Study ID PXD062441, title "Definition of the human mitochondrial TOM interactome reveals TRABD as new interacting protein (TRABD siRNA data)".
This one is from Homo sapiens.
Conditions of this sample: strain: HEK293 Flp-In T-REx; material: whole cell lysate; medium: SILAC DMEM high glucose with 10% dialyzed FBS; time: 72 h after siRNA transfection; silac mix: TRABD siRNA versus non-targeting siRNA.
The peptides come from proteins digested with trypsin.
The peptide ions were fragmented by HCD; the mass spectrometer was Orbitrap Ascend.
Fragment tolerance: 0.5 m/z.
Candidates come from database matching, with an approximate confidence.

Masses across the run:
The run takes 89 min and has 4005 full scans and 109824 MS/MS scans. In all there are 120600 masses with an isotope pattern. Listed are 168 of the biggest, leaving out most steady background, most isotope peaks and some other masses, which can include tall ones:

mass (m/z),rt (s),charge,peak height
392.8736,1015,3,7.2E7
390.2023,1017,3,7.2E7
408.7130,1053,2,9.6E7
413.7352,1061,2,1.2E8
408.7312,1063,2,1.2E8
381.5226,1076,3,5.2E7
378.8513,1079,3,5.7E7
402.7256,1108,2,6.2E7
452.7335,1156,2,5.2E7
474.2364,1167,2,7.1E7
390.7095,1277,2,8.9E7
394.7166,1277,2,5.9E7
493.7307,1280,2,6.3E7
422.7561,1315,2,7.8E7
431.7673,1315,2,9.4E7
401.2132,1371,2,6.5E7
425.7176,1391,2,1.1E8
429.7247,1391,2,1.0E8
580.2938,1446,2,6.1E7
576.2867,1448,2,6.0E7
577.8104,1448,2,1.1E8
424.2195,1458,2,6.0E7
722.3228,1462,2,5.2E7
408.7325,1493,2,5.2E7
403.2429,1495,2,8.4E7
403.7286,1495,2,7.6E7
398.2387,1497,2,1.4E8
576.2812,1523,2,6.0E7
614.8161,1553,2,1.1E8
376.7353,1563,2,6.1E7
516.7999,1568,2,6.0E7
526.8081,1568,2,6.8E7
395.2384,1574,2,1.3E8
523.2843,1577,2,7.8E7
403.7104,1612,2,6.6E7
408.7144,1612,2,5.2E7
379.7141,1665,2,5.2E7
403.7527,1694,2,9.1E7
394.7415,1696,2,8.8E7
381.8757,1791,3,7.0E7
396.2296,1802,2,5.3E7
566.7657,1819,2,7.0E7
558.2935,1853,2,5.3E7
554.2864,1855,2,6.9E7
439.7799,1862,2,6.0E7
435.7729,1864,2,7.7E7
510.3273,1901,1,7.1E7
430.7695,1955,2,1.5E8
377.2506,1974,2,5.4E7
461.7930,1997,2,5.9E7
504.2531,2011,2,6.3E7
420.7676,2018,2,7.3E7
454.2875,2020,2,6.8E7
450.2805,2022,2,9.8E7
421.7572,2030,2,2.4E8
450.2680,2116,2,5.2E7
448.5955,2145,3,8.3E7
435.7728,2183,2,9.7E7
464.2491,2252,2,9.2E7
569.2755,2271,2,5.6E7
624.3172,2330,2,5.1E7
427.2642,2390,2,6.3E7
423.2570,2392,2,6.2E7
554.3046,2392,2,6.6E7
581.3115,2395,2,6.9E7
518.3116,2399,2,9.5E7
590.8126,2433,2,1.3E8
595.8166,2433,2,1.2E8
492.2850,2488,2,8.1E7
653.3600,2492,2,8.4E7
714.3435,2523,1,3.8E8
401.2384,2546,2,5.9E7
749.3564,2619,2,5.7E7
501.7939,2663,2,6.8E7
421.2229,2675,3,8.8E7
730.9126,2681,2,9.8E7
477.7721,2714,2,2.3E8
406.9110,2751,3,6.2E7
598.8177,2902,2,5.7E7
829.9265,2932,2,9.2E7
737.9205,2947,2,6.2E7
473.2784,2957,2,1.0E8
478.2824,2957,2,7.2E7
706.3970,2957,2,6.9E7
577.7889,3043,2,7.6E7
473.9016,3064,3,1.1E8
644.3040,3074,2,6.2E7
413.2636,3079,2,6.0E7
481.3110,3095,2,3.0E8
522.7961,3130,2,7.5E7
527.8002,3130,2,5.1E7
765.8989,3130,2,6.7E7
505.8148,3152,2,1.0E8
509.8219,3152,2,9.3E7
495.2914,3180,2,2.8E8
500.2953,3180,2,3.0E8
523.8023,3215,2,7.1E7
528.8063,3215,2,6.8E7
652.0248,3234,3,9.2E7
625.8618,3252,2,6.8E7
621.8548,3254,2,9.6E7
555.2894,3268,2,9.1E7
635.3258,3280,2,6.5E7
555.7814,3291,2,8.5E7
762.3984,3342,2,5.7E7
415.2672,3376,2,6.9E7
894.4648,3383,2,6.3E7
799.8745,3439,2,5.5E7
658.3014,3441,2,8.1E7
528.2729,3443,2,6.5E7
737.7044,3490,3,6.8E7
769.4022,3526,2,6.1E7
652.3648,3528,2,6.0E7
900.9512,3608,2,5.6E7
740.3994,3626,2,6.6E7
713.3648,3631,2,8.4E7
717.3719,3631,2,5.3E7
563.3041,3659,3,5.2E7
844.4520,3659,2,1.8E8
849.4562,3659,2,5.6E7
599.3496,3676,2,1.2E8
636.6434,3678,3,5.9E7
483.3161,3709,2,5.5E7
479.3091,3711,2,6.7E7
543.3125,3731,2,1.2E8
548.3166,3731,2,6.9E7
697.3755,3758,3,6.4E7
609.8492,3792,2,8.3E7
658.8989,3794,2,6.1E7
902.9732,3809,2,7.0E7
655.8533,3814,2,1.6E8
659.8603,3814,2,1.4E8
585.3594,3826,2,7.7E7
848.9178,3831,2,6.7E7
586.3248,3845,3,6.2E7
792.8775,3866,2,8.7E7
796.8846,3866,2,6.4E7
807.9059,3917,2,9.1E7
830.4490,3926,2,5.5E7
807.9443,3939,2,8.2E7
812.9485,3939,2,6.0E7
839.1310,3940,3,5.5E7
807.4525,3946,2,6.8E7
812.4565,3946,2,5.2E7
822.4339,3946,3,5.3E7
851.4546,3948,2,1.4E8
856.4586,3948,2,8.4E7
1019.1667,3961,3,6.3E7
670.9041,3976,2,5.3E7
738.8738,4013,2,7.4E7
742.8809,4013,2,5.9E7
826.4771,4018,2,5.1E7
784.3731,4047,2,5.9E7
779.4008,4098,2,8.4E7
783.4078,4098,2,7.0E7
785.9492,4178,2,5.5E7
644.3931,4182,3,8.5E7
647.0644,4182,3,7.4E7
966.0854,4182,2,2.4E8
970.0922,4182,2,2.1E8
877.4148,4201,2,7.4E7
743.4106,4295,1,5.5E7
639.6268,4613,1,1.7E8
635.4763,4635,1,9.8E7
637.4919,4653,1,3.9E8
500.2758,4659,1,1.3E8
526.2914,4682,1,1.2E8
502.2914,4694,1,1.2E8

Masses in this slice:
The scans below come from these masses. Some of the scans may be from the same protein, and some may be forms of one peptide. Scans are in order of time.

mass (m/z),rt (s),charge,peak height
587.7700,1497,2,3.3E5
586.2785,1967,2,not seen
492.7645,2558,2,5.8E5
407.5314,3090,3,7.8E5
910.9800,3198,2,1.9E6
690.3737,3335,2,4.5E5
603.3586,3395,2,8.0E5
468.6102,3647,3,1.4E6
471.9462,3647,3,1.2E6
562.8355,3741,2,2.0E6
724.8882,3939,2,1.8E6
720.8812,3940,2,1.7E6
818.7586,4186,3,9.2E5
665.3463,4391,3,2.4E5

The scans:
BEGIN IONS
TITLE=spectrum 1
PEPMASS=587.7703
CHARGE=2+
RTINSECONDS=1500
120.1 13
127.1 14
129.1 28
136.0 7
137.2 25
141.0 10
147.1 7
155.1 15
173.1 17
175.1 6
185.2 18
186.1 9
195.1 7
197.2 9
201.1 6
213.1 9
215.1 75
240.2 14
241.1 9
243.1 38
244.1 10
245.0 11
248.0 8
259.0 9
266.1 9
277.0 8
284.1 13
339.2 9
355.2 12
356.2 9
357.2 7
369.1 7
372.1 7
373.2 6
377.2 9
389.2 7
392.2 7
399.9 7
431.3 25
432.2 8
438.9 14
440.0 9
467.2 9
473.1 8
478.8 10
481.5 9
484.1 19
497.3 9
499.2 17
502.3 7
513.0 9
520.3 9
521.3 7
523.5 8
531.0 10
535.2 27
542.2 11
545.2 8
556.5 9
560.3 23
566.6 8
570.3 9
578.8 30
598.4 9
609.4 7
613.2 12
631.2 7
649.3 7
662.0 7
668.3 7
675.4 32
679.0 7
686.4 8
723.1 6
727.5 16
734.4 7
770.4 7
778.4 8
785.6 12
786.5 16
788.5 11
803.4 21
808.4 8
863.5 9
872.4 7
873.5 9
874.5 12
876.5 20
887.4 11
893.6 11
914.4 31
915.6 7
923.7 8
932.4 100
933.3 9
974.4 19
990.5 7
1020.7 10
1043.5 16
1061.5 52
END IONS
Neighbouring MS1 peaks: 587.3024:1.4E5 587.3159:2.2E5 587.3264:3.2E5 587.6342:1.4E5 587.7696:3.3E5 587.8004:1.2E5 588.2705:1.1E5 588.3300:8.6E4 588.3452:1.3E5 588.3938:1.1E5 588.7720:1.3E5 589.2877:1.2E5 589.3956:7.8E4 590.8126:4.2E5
Proposed peptide: LEEQDEFEK[+8.0142] (confidence 0.99)
Source protein: Phosphatidylinositol-3-phosphatase SAC1 (SACM1L, Q9NTJ5)
Annotation: 120.1 F immonium | 137.2 y1-H2O | 155.1 y1 | 215.1 a2 | 243.1 b2 | 284.1 y2 | 372.1 b3 | 431.3 y3 | 432.2 y3 13C | 560.3 y4 | 578.8 prec-H2O++ | 675.4 y5 | 803.4 y6 | 932.4 y7 | 933.3 y7 13C | 1043.5 y8-H2O | 1061.5 y8

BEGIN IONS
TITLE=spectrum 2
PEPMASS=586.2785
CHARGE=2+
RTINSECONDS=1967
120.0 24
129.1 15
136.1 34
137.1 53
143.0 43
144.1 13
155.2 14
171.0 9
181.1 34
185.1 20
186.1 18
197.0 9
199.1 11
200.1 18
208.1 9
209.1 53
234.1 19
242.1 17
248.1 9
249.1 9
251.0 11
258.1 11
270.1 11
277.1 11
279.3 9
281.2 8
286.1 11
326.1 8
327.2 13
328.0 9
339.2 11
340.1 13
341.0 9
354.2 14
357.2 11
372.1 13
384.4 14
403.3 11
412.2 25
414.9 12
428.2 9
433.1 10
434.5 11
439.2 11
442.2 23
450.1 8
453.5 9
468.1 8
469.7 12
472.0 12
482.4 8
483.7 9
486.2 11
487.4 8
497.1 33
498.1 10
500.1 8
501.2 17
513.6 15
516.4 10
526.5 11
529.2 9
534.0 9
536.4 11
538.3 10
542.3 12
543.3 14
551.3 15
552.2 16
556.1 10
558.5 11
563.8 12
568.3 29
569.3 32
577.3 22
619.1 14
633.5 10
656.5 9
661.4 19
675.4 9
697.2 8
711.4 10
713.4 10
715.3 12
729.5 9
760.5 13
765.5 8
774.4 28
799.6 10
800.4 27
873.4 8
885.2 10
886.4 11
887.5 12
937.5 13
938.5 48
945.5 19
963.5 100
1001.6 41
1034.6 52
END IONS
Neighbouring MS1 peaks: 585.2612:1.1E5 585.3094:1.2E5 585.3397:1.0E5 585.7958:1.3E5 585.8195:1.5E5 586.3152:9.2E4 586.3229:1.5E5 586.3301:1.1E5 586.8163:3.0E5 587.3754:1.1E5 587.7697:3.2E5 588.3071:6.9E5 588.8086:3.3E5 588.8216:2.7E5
Proposed peptide: HAYSWDINR[+10.0083] (confidence 0.99)
Source protein: Nuclear pore complex protein Nup133 (NUP133, Q8WUM0)
Annotation: 136.1 Y immonium | 181.1 a2 | 185.1 y1 | 209.1 b2 | 354.2 b3-H2O | 372.1 b3 | 412.2 y3 | 577.3 prec-H2O++ | 713.4 y5 | 800.4 y6 | 873.4 b7 | 945.5 y7-H2O | 963.5 y7 | 1034.6 y8

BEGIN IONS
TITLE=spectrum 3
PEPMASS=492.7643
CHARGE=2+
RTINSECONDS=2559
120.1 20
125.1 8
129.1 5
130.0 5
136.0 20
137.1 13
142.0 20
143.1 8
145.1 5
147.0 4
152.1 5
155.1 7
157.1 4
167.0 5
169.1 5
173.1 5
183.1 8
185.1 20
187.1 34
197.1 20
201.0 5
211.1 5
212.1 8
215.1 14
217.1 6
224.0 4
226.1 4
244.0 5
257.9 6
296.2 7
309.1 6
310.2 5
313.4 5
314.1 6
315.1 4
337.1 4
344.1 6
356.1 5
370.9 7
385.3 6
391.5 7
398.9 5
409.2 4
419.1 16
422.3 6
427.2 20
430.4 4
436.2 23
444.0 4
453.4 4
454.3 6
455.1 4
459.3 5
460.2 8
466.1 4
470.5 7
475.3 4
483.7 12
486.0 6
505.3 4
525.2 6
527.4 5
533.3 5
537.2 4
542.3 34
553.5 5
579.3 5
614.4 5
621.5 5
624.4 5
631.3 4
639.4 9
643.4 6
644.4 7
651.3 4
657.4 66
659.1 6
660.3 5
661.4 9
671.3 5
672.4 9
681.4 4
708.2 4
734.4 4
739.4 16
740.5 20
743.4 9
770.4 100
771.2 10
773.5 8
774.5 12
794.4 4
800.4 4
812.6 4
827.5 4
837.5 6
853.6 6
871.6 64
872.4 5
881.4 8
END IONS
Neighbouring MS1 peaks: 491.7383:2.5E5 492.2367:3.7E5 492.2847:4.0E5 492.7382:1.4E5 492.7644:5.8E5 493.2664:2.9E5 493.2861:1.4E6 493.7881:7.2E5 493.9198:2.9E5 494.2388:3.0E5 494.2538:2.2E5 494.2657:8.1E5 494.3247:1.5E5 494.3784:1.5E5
Proposed peptide: LTLDDIER[+10.0083] (confidence 0.99)
Source protein: Ubiquitin-like protein 4A (UBL4A, P11441)
Annotation: 185.1 y1 | 187.1 a2 | 197.1 b2-H2O | 215.1 b2 | 314.1 y2 | 427.2 y3 | 436.2 y7++ | 483.7 prec-H2O++ | 542.3 y4 | 639.4 y5-H2O | 657.4 y5 | 671.3 b6 | 770.4 y6 | 800.4 b7 | 871.6 y7 | 872.4 y7 13C

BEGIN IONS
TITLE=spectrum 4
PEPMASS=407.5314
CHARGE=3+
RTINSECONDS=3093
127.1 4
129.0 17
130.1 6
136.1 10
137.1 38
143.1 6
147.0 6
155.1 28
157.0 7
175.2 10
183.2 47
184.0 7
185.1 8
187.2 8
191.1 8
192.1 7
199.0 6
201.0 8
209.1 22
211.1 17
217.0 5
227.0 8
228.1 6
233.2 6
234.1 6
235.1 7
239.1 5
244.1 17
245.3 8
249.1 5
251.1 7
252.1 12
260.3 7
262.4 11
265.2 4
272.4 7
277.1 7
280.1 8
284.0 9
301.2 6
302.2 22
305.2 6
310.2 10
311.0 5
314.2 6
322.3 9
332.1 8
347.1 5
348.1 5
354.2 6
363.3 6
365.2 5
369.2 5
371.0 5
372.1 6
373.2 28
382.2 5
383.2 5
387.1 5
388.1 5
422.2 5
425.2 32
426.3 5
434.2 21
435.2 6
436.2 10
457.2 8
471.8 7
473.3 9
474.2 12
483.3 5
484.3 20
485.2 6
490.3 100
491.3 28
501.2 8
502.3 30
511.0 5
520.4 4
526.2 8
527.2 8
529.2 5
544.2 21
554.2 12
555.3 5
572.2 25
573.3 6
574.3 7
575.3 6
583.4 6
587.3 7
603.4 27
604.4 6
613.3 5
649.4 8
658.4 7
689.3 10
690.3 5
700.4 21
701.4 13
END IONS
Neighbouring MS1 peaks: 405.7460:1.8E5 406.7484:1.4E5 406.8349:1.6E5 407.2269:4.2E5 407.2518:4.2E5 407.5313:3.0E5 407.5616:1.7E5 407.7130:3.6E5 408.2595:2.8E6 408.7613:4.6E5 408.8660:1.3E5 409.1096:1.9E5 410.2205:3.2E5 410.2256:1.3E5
Proposed peptide: AHTDFFEAFK[+8.0142] (confidence 0.99)
Source protein: COP9 signalosome complex subunit 2 (COPS2, P61201)
Annotation: 137.1 y1-H2O | 155.1 y1 | 187.2 y3++ | 191.1 b2-H2O | 209.1 b2 | 302.2 y2 | 310.2 b3 | 373.2 y3 | 425.2 b4 | 426.3 b4 13C | 484.3 y4-H2O | 502.3 y4 | 554.2 b5-H2O | 555.3 b5-H2O 13C | 572.2 b5 | 573.3 b5 13C | 649.4 y5

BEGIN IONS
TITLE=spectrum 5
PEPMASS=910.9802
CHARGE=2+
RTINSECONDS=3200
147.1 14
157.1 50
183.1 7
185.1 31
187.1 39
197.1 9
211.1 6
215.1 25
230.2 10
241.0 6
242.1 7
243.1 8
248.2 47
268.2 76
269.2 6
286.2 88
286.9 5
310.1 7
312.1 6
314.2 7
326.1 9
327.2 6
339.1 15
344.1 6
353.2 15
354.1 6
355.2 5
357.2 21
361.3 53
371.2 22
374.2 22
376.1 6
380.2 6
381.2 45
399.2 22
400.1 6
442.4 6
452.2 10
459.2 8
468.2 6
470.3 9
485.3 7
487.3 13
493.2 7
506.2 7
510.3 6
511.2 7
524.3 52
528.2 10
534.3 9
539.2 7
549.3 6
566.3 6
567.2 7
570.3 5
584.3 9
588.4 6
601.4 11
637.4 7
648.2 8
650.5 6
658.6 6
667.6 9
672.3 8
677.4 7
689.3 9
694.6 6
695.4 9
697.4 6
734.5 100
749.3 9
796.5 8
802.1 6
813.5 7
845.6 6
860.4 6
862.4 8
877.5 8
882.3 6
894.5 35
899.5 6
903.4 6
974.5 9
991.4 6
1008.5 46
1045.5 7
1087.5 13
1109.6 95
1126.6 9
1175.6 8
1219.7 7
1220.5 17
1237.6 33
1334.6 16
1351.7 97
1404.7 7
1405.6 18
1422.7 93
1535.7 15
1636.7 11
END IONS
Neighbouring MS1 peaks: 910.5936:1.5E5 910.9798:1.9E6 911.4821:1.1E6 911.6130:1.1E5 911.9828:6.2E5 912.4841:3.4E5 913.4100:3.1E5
Proposed peptide: AITIANQTNC[+57.0215]PLYITK (confidence 0.99)
Source protein: Dihydropyrimidinase-related protein 2 (DPYSL2, Q16555)
Annotation: 147.1 y1 | 157.1 a2 | 185.1 b2 | 230.2 y2-H2O | 248.2 y2 | 268.2 b3-H2O | 286.2 b3 | 361.3 y3 | 371.2 a4 | 381.2 b4-H2O | 399.2 b4 | 400.1 b4 13C | 442.4 a5 | 452.2 b5-H2O | 470.3 b5 | 506.2 y4-H2O | 524.3 y4 | 566.3 b6-H2O | 567.2 b6-NH3 | 584.3 b6 | 637.4 y5 | 667.6 y11-H2O++ | 695.4 b7-NH3 | 734.5 y6 | 796.5 b8-NH3 | 813.5 b8 | 877.5 y7-NH3 | 894.5 y7 | 899.5 a9 | 991.4 y8-NH3 | 1008.5 y8 | 1087.5 b10 | 1109.6 y9 | 1219.7 y10-H2O | 1220.5 y10-NH3 | 1237.6 y10 | 1334.6 y11-NH3 | 1351.7 y11 | 1404.7 y12-H2O | 1405.6 y12-NH3 | 1422.7 y12 | 1535.7 y13 | 1636.7 y14

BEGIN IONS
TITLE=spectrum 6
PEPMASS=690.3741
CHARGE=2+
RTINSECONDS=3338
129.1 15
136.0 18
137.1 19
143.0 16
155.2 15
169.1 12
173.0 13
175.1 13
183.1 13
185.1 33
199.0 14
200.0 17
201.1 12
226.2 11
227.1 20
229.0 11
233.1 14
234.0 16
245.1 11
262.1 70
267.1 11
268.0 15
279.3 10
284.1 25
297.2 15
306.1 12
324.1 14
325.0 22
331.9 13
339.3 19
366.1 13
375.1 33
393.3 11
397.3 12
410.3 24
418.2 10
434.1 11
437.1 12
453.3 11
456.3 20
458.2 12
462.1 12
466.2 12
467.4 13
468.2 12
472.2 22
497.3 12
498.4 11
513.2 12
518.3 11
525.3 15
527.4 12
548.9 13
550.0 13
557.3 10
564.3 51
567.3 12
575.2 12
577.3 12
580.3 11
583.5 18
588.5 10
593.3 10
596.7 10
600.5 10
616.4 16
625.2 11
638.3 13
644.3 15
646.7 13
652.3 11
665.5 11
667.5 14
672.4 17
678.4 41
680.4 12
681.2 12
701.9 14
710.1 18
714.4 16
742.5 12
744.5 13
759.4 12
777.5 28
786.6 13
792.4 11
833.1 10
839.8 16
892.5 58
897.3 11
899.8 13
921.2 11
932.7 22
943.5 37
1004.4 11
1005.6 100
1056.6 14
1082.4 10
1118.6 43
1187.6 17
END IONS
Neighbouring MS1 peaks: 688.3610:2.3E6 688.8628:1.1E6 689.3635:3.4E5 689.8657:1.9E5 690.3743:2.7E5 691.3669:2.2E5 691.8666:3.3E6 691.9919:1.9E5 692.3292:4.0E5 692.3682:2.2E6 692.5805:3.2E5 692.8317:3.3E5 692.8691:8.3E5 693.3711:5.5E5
Proposed peptide: TC[+57.0215]ILDVNPQALK[+8.0142] (confidence 0.99)
Source protein: Protein PALS2 (PALS2, Q9NZW5)
Annotation: 137.1 y1-H2O | 155.2 y1 | 234.0 a2 | 262.1 b2 | 339.3 y3 | 375.1 b3 | 467.4 y4 | 564.3 y5 | 678.4 y6 | 777.5 y7 | 892.5 y8 | 1005.6 y9 | 1118.6 y10

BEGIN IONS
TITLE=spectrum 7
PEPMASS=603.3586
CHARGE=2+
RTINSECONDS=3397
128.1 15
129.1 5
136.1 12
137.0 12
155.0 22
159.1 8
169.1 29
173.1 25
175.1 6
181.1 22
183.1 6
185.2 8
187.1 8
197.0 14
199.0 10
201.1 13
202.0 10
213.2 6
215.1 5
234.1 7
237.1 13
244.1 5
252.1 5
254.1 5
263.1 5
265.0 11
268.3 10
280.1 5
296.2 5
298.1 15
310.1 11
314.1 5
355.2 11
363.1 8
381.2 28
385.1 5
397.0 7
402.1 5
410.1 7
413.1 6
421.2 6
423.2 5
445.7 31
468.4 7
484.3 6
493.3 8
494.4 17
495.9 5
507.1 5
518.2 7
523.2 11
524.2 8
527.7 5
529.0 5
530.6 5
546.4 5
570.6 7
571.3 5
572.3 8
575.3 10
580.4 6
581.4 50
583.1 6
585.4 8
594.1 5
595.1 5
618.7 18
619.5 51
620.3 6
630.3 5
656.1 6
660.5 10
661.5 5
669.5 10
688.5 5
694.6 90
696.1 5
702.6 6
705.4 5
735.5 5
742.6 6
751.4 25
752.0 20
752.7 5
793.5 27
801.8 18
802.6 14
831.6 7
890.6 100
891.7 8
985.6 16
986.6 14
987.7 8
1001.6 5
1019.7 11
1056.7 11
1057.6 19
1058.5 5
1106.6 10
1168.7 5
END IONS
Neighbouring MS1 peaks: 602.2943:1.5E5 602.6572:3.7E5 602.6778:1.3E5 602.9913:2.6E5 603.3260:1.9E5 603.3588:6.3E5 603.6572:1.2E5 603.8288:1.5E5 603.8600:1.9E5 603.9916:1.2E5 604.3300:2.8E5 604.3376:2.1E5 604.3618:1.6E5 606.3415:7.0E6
Proposed peptide: VSEPVLSLPVR[+10.0083] (confidence 0.99)
Source protein: RNA demethylase ALKBH5 (ALKBH5, Q6P6C2)
Annotation: 159.1 a2 | 169.1 b2-H2O | 185.2 y1 | 187.1 b2 | 298.1 b3-H2O | 381.2 y3 | 413.1 b4 | 445.7 y8++ | 484.3 a5 | 494.4 y4 | 581.4 y5 | 694.6 y6 | 793.5 y7 | 890.6 y8 | 891.7 y8 13C | 1001.6 y9-H2O | 1019.7 y9 | 1106.6 y10

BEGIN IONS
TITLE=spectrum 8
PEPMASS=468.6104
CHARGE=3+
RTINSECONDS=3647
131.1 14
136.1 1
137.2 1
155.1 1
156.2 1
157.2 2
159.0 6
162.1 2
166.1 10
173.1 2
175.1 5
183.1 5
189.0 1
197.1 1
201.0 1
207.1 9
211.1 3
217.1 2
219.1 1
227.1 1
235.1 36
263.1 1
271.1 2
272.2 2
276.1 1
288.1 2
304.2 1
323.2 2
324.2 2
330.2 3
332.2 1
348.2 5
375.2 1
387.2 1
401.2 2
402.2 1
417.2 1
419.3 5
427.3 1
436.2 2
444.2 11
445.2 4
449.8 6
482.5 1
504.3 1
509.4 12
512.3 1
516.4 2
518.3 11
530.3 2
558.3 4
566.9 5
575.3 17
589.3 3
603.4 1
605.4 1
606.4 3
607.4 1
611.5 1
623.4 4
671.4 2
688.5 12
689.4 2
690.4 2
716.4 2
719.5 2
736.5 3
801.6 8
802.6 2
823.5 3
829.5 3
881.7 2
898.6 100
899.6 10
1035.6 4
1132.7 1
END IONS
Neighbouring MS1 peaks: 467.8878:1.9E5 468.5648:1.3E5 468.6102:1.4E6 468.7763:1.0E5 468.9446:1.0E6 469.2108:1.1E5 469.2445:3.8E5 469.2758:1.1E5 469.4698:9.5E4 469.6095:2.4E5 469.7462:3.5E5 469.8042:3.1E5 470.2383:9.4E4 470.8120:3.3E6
Proposed peptide: SAIPHPLIMGVIR (confidence 0.99)
Source protein: COP9 signalosome complex subunit 2 (COPS2, P61201)
Annotation: 131.1 a2 | 159.0 b2 | 175.1 y1 | 401.2 y7++ | 444.2 y4 | 445.2 y4 13C | 449.8 y8++ | 509.4 b10++ | 518.3 y9++ | 566.9 y10++ | 575.3 y5 | 606.4 b12-H2O++ | 623.4 y11++ | 688.5 y6 | 689.4 y6 13C | 716.4 b7 | 801.6 y7 | 802.6 y7 13C | 829.5 b8 | 898.6 y8 | 899.6 y8 13C | 1035.6 y9

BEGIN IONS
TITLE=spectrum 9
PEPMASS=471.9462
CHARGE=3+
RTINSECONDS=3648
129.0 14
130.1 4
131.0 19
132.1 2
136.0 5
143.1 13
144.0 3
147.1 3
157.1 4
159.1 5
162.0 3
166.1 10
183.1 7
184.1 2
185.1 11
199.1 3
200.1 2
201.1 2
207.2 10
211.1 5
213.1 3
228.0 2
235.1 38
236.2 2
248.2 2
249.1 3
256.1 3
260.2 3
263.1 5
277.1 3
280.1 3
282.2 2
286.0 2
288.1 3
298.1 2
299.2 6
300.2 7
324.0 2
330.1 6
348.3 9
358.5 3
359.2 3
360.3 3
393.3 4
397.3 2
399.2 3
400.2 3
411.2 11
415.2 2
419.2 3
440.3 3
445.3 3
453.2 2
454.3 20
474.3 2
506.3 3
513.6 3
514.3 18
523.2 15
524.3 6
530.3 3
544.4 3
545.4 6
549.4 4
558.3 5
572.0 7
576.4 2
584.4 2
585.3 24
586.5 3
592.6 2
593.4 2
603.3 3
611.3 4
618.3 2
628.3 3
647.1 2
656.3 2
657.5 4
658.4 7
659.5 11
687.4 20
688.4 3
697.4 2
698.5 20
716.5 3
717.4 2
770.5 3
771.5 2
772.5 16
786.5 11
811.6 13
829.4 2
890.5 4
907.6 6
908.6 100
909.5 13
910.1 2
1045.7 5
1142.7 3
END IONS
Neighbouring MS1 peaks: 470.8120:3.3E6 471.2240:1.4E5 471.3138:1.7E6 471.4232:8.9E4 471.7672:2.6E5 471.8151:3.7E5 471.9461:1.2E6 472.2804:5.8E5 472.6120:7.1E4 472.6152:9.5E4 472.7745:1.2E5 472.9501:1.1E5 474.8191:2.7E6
Against scan 8, the neutral mass is about 10.01 Da heavier. The peaks in common include that scan's b2 and b7. Shifted by that mass: that scan's y1 to 185.1, y4 to 454.3, y5 to 585.3, y6 to 698.5, y7 to 811.6.
Proposed peptide: SAIPHPLIMGVIR[+10.0083] (confidence 0.99)
Source protein: COP9 signalosome complex subunit 2 (COPS2, P61201)
Annotation: 159.1 b2 | 185.1 y1 | 298.1 y2 | 397.3 y3 | 454.3 y4 | 506.3 b5 | 523.2 y9++ | 572.0 y10++ | 585.3 y5 | 586.5 y5 13C | 603.3 b6 | 698.5 y6 | 716.5 b7 | 811.6 y7 | 908.6 y8 | 909.5 y8 13C | 1045.7 y9 | 1142.7 y10

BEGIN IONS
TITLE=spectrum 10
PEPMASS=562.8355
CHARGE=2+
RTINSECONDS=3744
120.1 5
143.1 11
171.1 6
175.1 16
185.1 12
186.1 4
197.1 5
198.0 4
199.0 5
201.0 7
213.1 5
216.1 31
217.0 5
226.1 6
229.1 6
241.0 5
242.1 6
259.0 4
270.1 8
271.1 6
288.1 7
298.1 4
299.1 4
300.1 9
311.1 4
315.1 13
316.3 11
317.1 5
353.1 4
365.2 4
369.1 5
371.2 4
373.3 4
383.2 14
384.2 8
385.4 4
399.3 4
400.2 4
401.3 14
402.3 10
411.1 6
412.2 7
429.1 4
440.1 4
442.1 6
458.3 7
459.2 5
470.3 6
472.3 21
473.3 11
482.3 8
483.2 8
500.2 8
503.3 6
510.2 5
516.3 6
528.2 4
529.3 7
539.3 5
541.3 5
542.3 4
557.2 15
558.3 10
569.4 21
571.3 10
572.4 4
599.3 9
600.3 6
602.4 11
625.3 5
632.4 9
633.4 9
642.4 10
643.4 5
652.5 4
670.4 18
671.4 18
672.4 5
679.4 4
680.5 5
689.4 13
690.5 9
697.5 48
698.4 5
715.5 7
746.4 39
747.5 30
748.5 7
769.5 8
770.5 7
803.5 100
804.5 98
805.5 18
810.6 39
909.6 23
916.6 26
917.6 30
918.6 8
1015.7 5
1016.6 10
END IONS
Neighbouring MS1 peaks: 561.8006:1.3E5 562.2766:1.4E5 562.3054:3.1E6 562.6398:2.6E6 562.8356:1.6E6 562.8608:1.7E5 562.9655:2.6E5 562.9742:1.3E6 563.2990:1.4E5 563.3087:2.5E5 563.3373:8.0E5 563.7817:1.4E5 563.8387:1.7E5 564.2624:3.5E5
Proposed peptide: TNVIQSLLAR[+10.0083] (confidence 0.99)
Source protein: Phosphatidylinositol-3-phosphatase SAC1 (SACM1L, Q9NTJ5)
Annotation: 185.1 y1 | 199.0 b2-NH3 | 216.1 b2 | 298.1 b3-NH3 | 315.1 b3 | 482.3 y4 | 539.3 b5-NH3 | 569.4 y5 | 625.3 b6-H2O | 643.4 b6 | 679.4 y6-H2O | 680.5 y6-NH3 | 697.5 y6 | 698.4 y6 13C | 810.6 y7 | 909.6 y8

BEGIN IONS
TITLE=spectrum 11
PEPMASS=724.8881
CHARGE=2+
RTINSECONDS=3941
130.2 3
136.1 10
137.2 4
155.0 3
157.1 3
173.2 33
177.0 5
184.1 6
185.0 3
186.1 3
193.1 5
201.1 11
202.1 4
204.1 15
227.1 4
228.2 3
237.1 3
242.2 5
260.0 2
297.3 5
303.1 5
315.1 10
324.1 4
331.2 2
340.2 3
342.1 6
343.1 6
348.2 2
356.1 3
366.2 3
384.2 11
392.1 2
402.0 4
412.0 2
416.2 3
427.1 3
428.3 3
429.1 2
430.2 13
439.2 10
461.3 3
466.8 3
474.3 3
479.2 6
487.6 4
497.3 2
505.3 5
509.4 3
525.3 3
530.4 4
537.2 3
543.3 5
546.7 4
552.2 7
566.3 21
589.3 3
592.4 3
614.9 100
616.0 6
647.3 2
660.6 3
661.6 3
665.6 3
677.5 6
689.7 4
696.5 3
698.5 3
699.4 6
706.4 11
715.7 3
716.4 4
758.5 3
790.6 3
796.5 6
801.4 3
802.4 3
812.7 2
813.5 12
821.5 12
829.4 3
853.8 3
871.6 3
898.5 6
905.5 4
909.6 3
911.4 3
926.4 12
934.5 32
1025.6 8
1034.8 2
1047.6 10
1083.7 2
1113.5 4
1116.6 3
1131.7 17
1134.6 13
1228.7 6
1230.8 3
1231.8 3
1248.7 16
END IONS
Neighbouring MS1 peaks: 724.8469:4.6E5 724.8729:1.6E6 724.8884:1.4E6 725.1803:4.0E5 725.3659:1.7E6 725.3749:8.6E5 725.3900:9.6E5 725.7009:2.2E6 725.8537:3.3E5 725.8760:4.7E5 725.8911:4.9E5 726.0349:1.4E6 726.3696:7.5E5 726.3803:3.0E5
Proposed peptide: SINSILDYISTSK[+8.0142] (confidence 0.99)
Source protein: COP9 signalosome complex subunit 2 (COPS2, P61201)
Annotation: 136.1 Y immonium | 155.0 y1 | 173.2 a2 | 201.1 b2 | 242.2 y2 | 315.1 b3 | 343.1 y3 | 384.2 b4-H2O | 430.2 y4 | 497.3 b5-H2O | 525.3 y5-H2O | 543.3 y5 | 706.4 y6 | 821.5 y7 | 934.5 y8 | 1047.6 y9 | 1116.6 y10-H2O | 1134.6 y10 | 1248.7 y11

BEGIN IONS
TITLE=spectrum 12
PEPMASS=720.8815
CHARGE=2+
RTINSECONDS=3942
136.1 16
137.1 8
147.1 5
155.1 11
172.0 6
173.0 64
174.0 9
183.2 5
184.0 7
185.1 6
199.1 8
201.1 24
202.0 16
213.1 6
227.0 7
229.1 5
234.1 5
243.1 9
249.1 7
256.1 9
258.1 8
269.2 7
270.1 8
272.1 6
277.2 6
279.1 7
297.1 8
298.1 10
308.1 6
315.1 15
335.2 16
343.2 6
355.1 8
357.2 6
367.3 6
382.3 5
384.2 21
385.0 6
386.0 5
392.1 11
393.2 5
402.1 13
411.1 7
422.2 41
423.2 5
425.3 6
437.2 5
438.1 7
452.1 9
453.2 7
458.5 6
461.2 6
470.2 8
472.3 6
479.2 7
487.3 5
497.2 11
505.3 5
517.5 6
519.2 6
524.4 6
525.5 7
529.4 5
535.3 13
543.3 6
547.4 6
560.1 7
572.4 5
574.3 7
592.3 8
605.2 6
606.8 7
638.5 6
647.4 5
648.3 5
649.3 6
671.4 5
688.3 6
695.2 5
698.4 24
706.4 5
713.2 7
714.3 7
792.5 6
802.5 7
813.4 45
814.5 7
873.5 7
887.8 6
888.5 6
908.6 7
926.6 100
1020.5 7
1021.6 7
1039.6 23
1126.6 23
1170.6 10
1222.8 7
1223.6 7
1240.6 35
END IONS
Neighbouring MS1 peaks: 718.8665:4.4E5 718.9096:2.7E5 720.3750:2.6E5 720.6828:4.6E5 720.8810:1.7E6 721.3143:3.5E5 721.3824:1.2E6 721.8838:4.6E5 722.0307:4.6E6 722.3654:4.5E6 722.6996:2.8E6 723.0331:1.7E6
Compared with scan 11, the neutral mass is about 8.01 Da lighter. Shared peaks include that scan's b2 and b3. Shifted by that mass: that scan's y1 to 147.1, y2 to 234.1, y3 to 335.2, y4 to 422.2, y5 to 535.3.
Proposed peptide: SINSILDYISTSK (confidence 0.99)
Source protein: COP9 signalosome complex subunit 2 (COPS2, P61201)
Annotation: 136.1 Y immonium | 147.1 y1 | 173.0 a2 | 183.2 b2-H2O | 201.1 b2 | 234.1 y2 | 297.1 b3-H2O | 298.1 b3-NH3 | 315.1 b3 | 335.2 y3 | 384.2 b4-H2O | 385.0 b4-H2O 13C | 402.1 b4 | 422.2 y4 | 423.2 y4 13C | 487.3 a5 | 497.2 b5-H2O | 535.3 y5 | 698.4 y6 | 813.4 y7 | 814.5 y7 13C | 888.5 b8-H2O | 926.6 y8 | 1039.6 y9 | 1126.6 y10 | 1240.6 y11

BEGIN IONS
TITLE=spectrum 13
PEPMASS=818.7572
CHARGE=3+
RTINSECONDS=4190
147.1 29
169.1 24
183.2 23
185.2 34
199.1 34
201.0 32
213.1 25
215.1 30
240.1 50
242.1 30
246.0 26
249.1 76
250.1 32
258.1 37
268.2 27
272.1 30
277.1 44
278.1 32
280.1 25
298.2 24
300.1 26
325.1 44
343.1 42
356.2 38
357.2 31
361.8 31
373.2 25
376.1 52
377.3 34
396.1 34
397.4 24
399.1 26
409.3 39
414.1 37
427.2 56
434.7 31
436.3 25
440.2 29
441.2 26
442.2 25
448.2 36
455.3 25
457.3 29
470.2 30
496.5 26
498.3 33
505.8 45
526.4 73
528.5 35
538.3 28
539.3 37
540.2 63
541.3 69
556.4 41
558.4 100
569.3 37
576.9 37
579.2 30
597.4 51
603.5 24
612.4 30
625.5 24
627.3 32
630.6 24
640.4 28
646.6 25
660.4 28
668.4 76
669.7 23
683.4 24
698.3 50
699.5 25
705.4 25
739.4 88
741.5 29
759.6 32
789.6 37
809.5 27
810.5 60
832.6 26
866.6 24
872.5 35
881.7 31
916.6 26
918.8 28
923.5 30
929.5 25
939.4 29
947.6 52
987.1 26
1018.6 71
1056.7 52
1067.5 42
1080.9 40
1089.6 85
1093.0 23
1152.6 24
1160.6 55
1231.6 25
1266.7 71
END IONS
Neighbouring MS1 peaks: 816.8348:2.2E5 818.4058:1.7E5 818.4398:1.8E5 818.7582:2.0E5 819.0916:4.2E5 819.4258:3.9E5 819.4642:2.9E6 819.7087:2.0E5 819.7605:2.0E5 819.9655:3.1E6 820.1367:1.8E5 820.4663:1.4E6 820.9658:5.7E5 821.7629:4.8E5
Proposed peptide: EAAAAAAAAVAAAAAAAAAAEPYPVSGAK (confidence 0.99)
Source protein: RNA demethylase ALKBH5 (ALKBH5, Q6P6C2)
Annotation: 147.1 y1 | 183.2 b2-H2O | 201.0 b2 | 272.1 b3 | 343.1 b4 | 457.3 a6 | 538.3 b7-H2O | 541.3 b14++ | 556.4 b7 | 558.4 y6 | 576.9 b15++ | 603.5 b16-H2O++ | 612.4 b16++ | 627.3 b8 | 683.4 b18++ | 929.5 y9-H2O | 939.4 b12 | 947.6 y9 | 1018.6 y10 | 1056.7 y25++ | 1089.6 y11 | 1152.6 b15 | 1160.6 y12 | 1231.6 y13

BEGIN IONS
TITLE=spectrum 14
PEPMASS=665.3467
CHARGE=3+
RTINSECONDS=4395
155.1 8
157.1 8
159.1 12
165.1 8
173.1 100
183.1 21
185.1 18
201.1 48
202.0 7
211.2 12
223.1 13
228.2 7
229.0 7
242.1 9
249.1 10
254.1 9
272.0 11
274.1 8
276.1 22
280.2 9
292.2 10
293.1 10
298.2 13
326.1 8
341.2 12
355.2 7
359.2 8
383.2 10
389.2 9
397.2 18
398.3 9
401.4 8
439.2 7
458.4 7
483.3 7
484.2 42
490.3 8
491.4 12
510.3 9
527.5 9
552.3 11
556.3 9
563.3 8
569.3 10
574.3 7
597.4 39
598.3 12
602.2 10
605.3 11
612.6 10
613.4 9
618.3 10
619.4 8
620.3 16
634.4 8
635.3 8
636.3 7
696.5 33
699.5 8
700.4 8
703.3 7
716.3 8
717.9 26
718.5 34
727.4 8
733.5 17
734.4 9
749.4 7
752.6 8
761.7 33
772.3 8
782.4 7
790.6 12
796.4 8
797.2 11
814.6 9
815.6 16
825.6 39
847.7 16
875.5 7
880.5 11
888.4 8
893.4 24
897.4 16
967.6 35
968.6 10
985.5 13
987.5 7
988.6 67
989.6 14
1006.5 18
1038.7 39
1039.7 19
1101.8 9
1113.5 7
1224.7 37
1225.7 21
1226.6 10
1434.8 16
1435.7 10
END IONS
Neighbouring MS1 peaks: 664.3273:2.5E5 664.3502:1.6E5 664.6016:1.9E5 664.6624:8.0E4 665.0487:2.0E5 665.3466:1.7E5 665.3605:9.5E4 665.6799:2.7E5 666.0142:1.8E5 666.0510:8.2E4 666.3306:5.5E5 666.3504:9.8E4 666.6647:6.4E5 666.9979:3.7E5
Proposed peptide: FQLTDC[+57.0215]QIYEVLSVIR[+10.0083] (confidence 0.99)
Source protein: Dihydropyrimidinase-related protein 2 (DPYSL2, Q16555)
Annotation: 185.1 y1 | 276.1 b2 | 280.2 y2-H2O | 298.2 y2 | 389.2 b3 | 397.2 y3 | 484.2 y4 | 490.3 b4 | 597.4 y5 | 598.3 y5 13C | 605.3 b5 | 696.5 y6 | 699.5 b11++ | 790.6 b13-H2O++ | 825.6 y7 | 875.5 b7-H2O | 893.4 b7 | 988.6 y8 | 989.6 y8 13C | 1006.5 b8 | 1101.8 y9

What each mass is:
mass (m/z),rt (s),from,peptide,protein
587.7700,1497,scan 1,LEEQDEFEK[+8.0142],SACM1L
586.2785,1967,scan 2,HAYSWDINR[+10.0083],NUP133
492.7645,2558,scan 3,LTLDDIER[+10.0083],UBL4A
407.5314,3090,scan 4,AHTDFFEAFK[+8.0142],COPS2
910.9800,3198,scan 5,AITIANQTNC[+57.0215]PLYITK,DPYSL2
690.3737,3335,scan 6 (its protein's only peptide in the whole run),TC[+57.0215]ILDVNPQALK[+8.0142],PALS2 (rests on one peptide)
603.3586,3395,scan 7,VSEPVLSLPVR[+10.0083],ALKBH5
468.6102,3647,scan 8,SAIPHPLIMGVIR,COPS2
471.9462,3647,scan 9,SAIPHPLIMGVIR[+10.0083],COPS2
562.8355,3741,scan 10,TNVIQSLLAR[+10.0083],SACM1L
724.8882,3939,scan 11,SINSILDYISTSK[+8.0142],COPS2
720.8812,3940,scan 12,SINSILDYISTSK,COPS2
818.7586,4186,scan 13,EAAAAAAAAVAAAAAAAAAAEPYPVSGAK,ALKBH5
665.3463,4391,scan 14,FQLTDC[+57.0215]QIYEVLSVIR[+10.0083],DPYSL2

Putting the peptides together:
- Scans 1 and 10: 2 peptides of Phosphatidylinositol-3-phosphatase SAC1 (SACM1L, Q9NTJ5). These scans cover residues 396-405 and 424-432 of its 587 residues.
- Scans 4, 8, 9, 11 and 12: 3 peptides of COP9 signalosome complex subunit 2 (COPS2, P61201). These scans cover residues 111-123, 226-238 and 254-263 of its 443 residues.
- Scans 5 and 14: 2 peptides of Dihydropyrimidinase-related protein 2 (DPYSL2, Q16555). These scans cover residues 174-189 and 239-254 of its 572 residues.
- Scans 7 and 13: 2 peptides of RNA demethylase ALKBH5 (ALKBH5, Q6P6C2). These scans cover residues 29-57 and 239-249 of its 394 residues.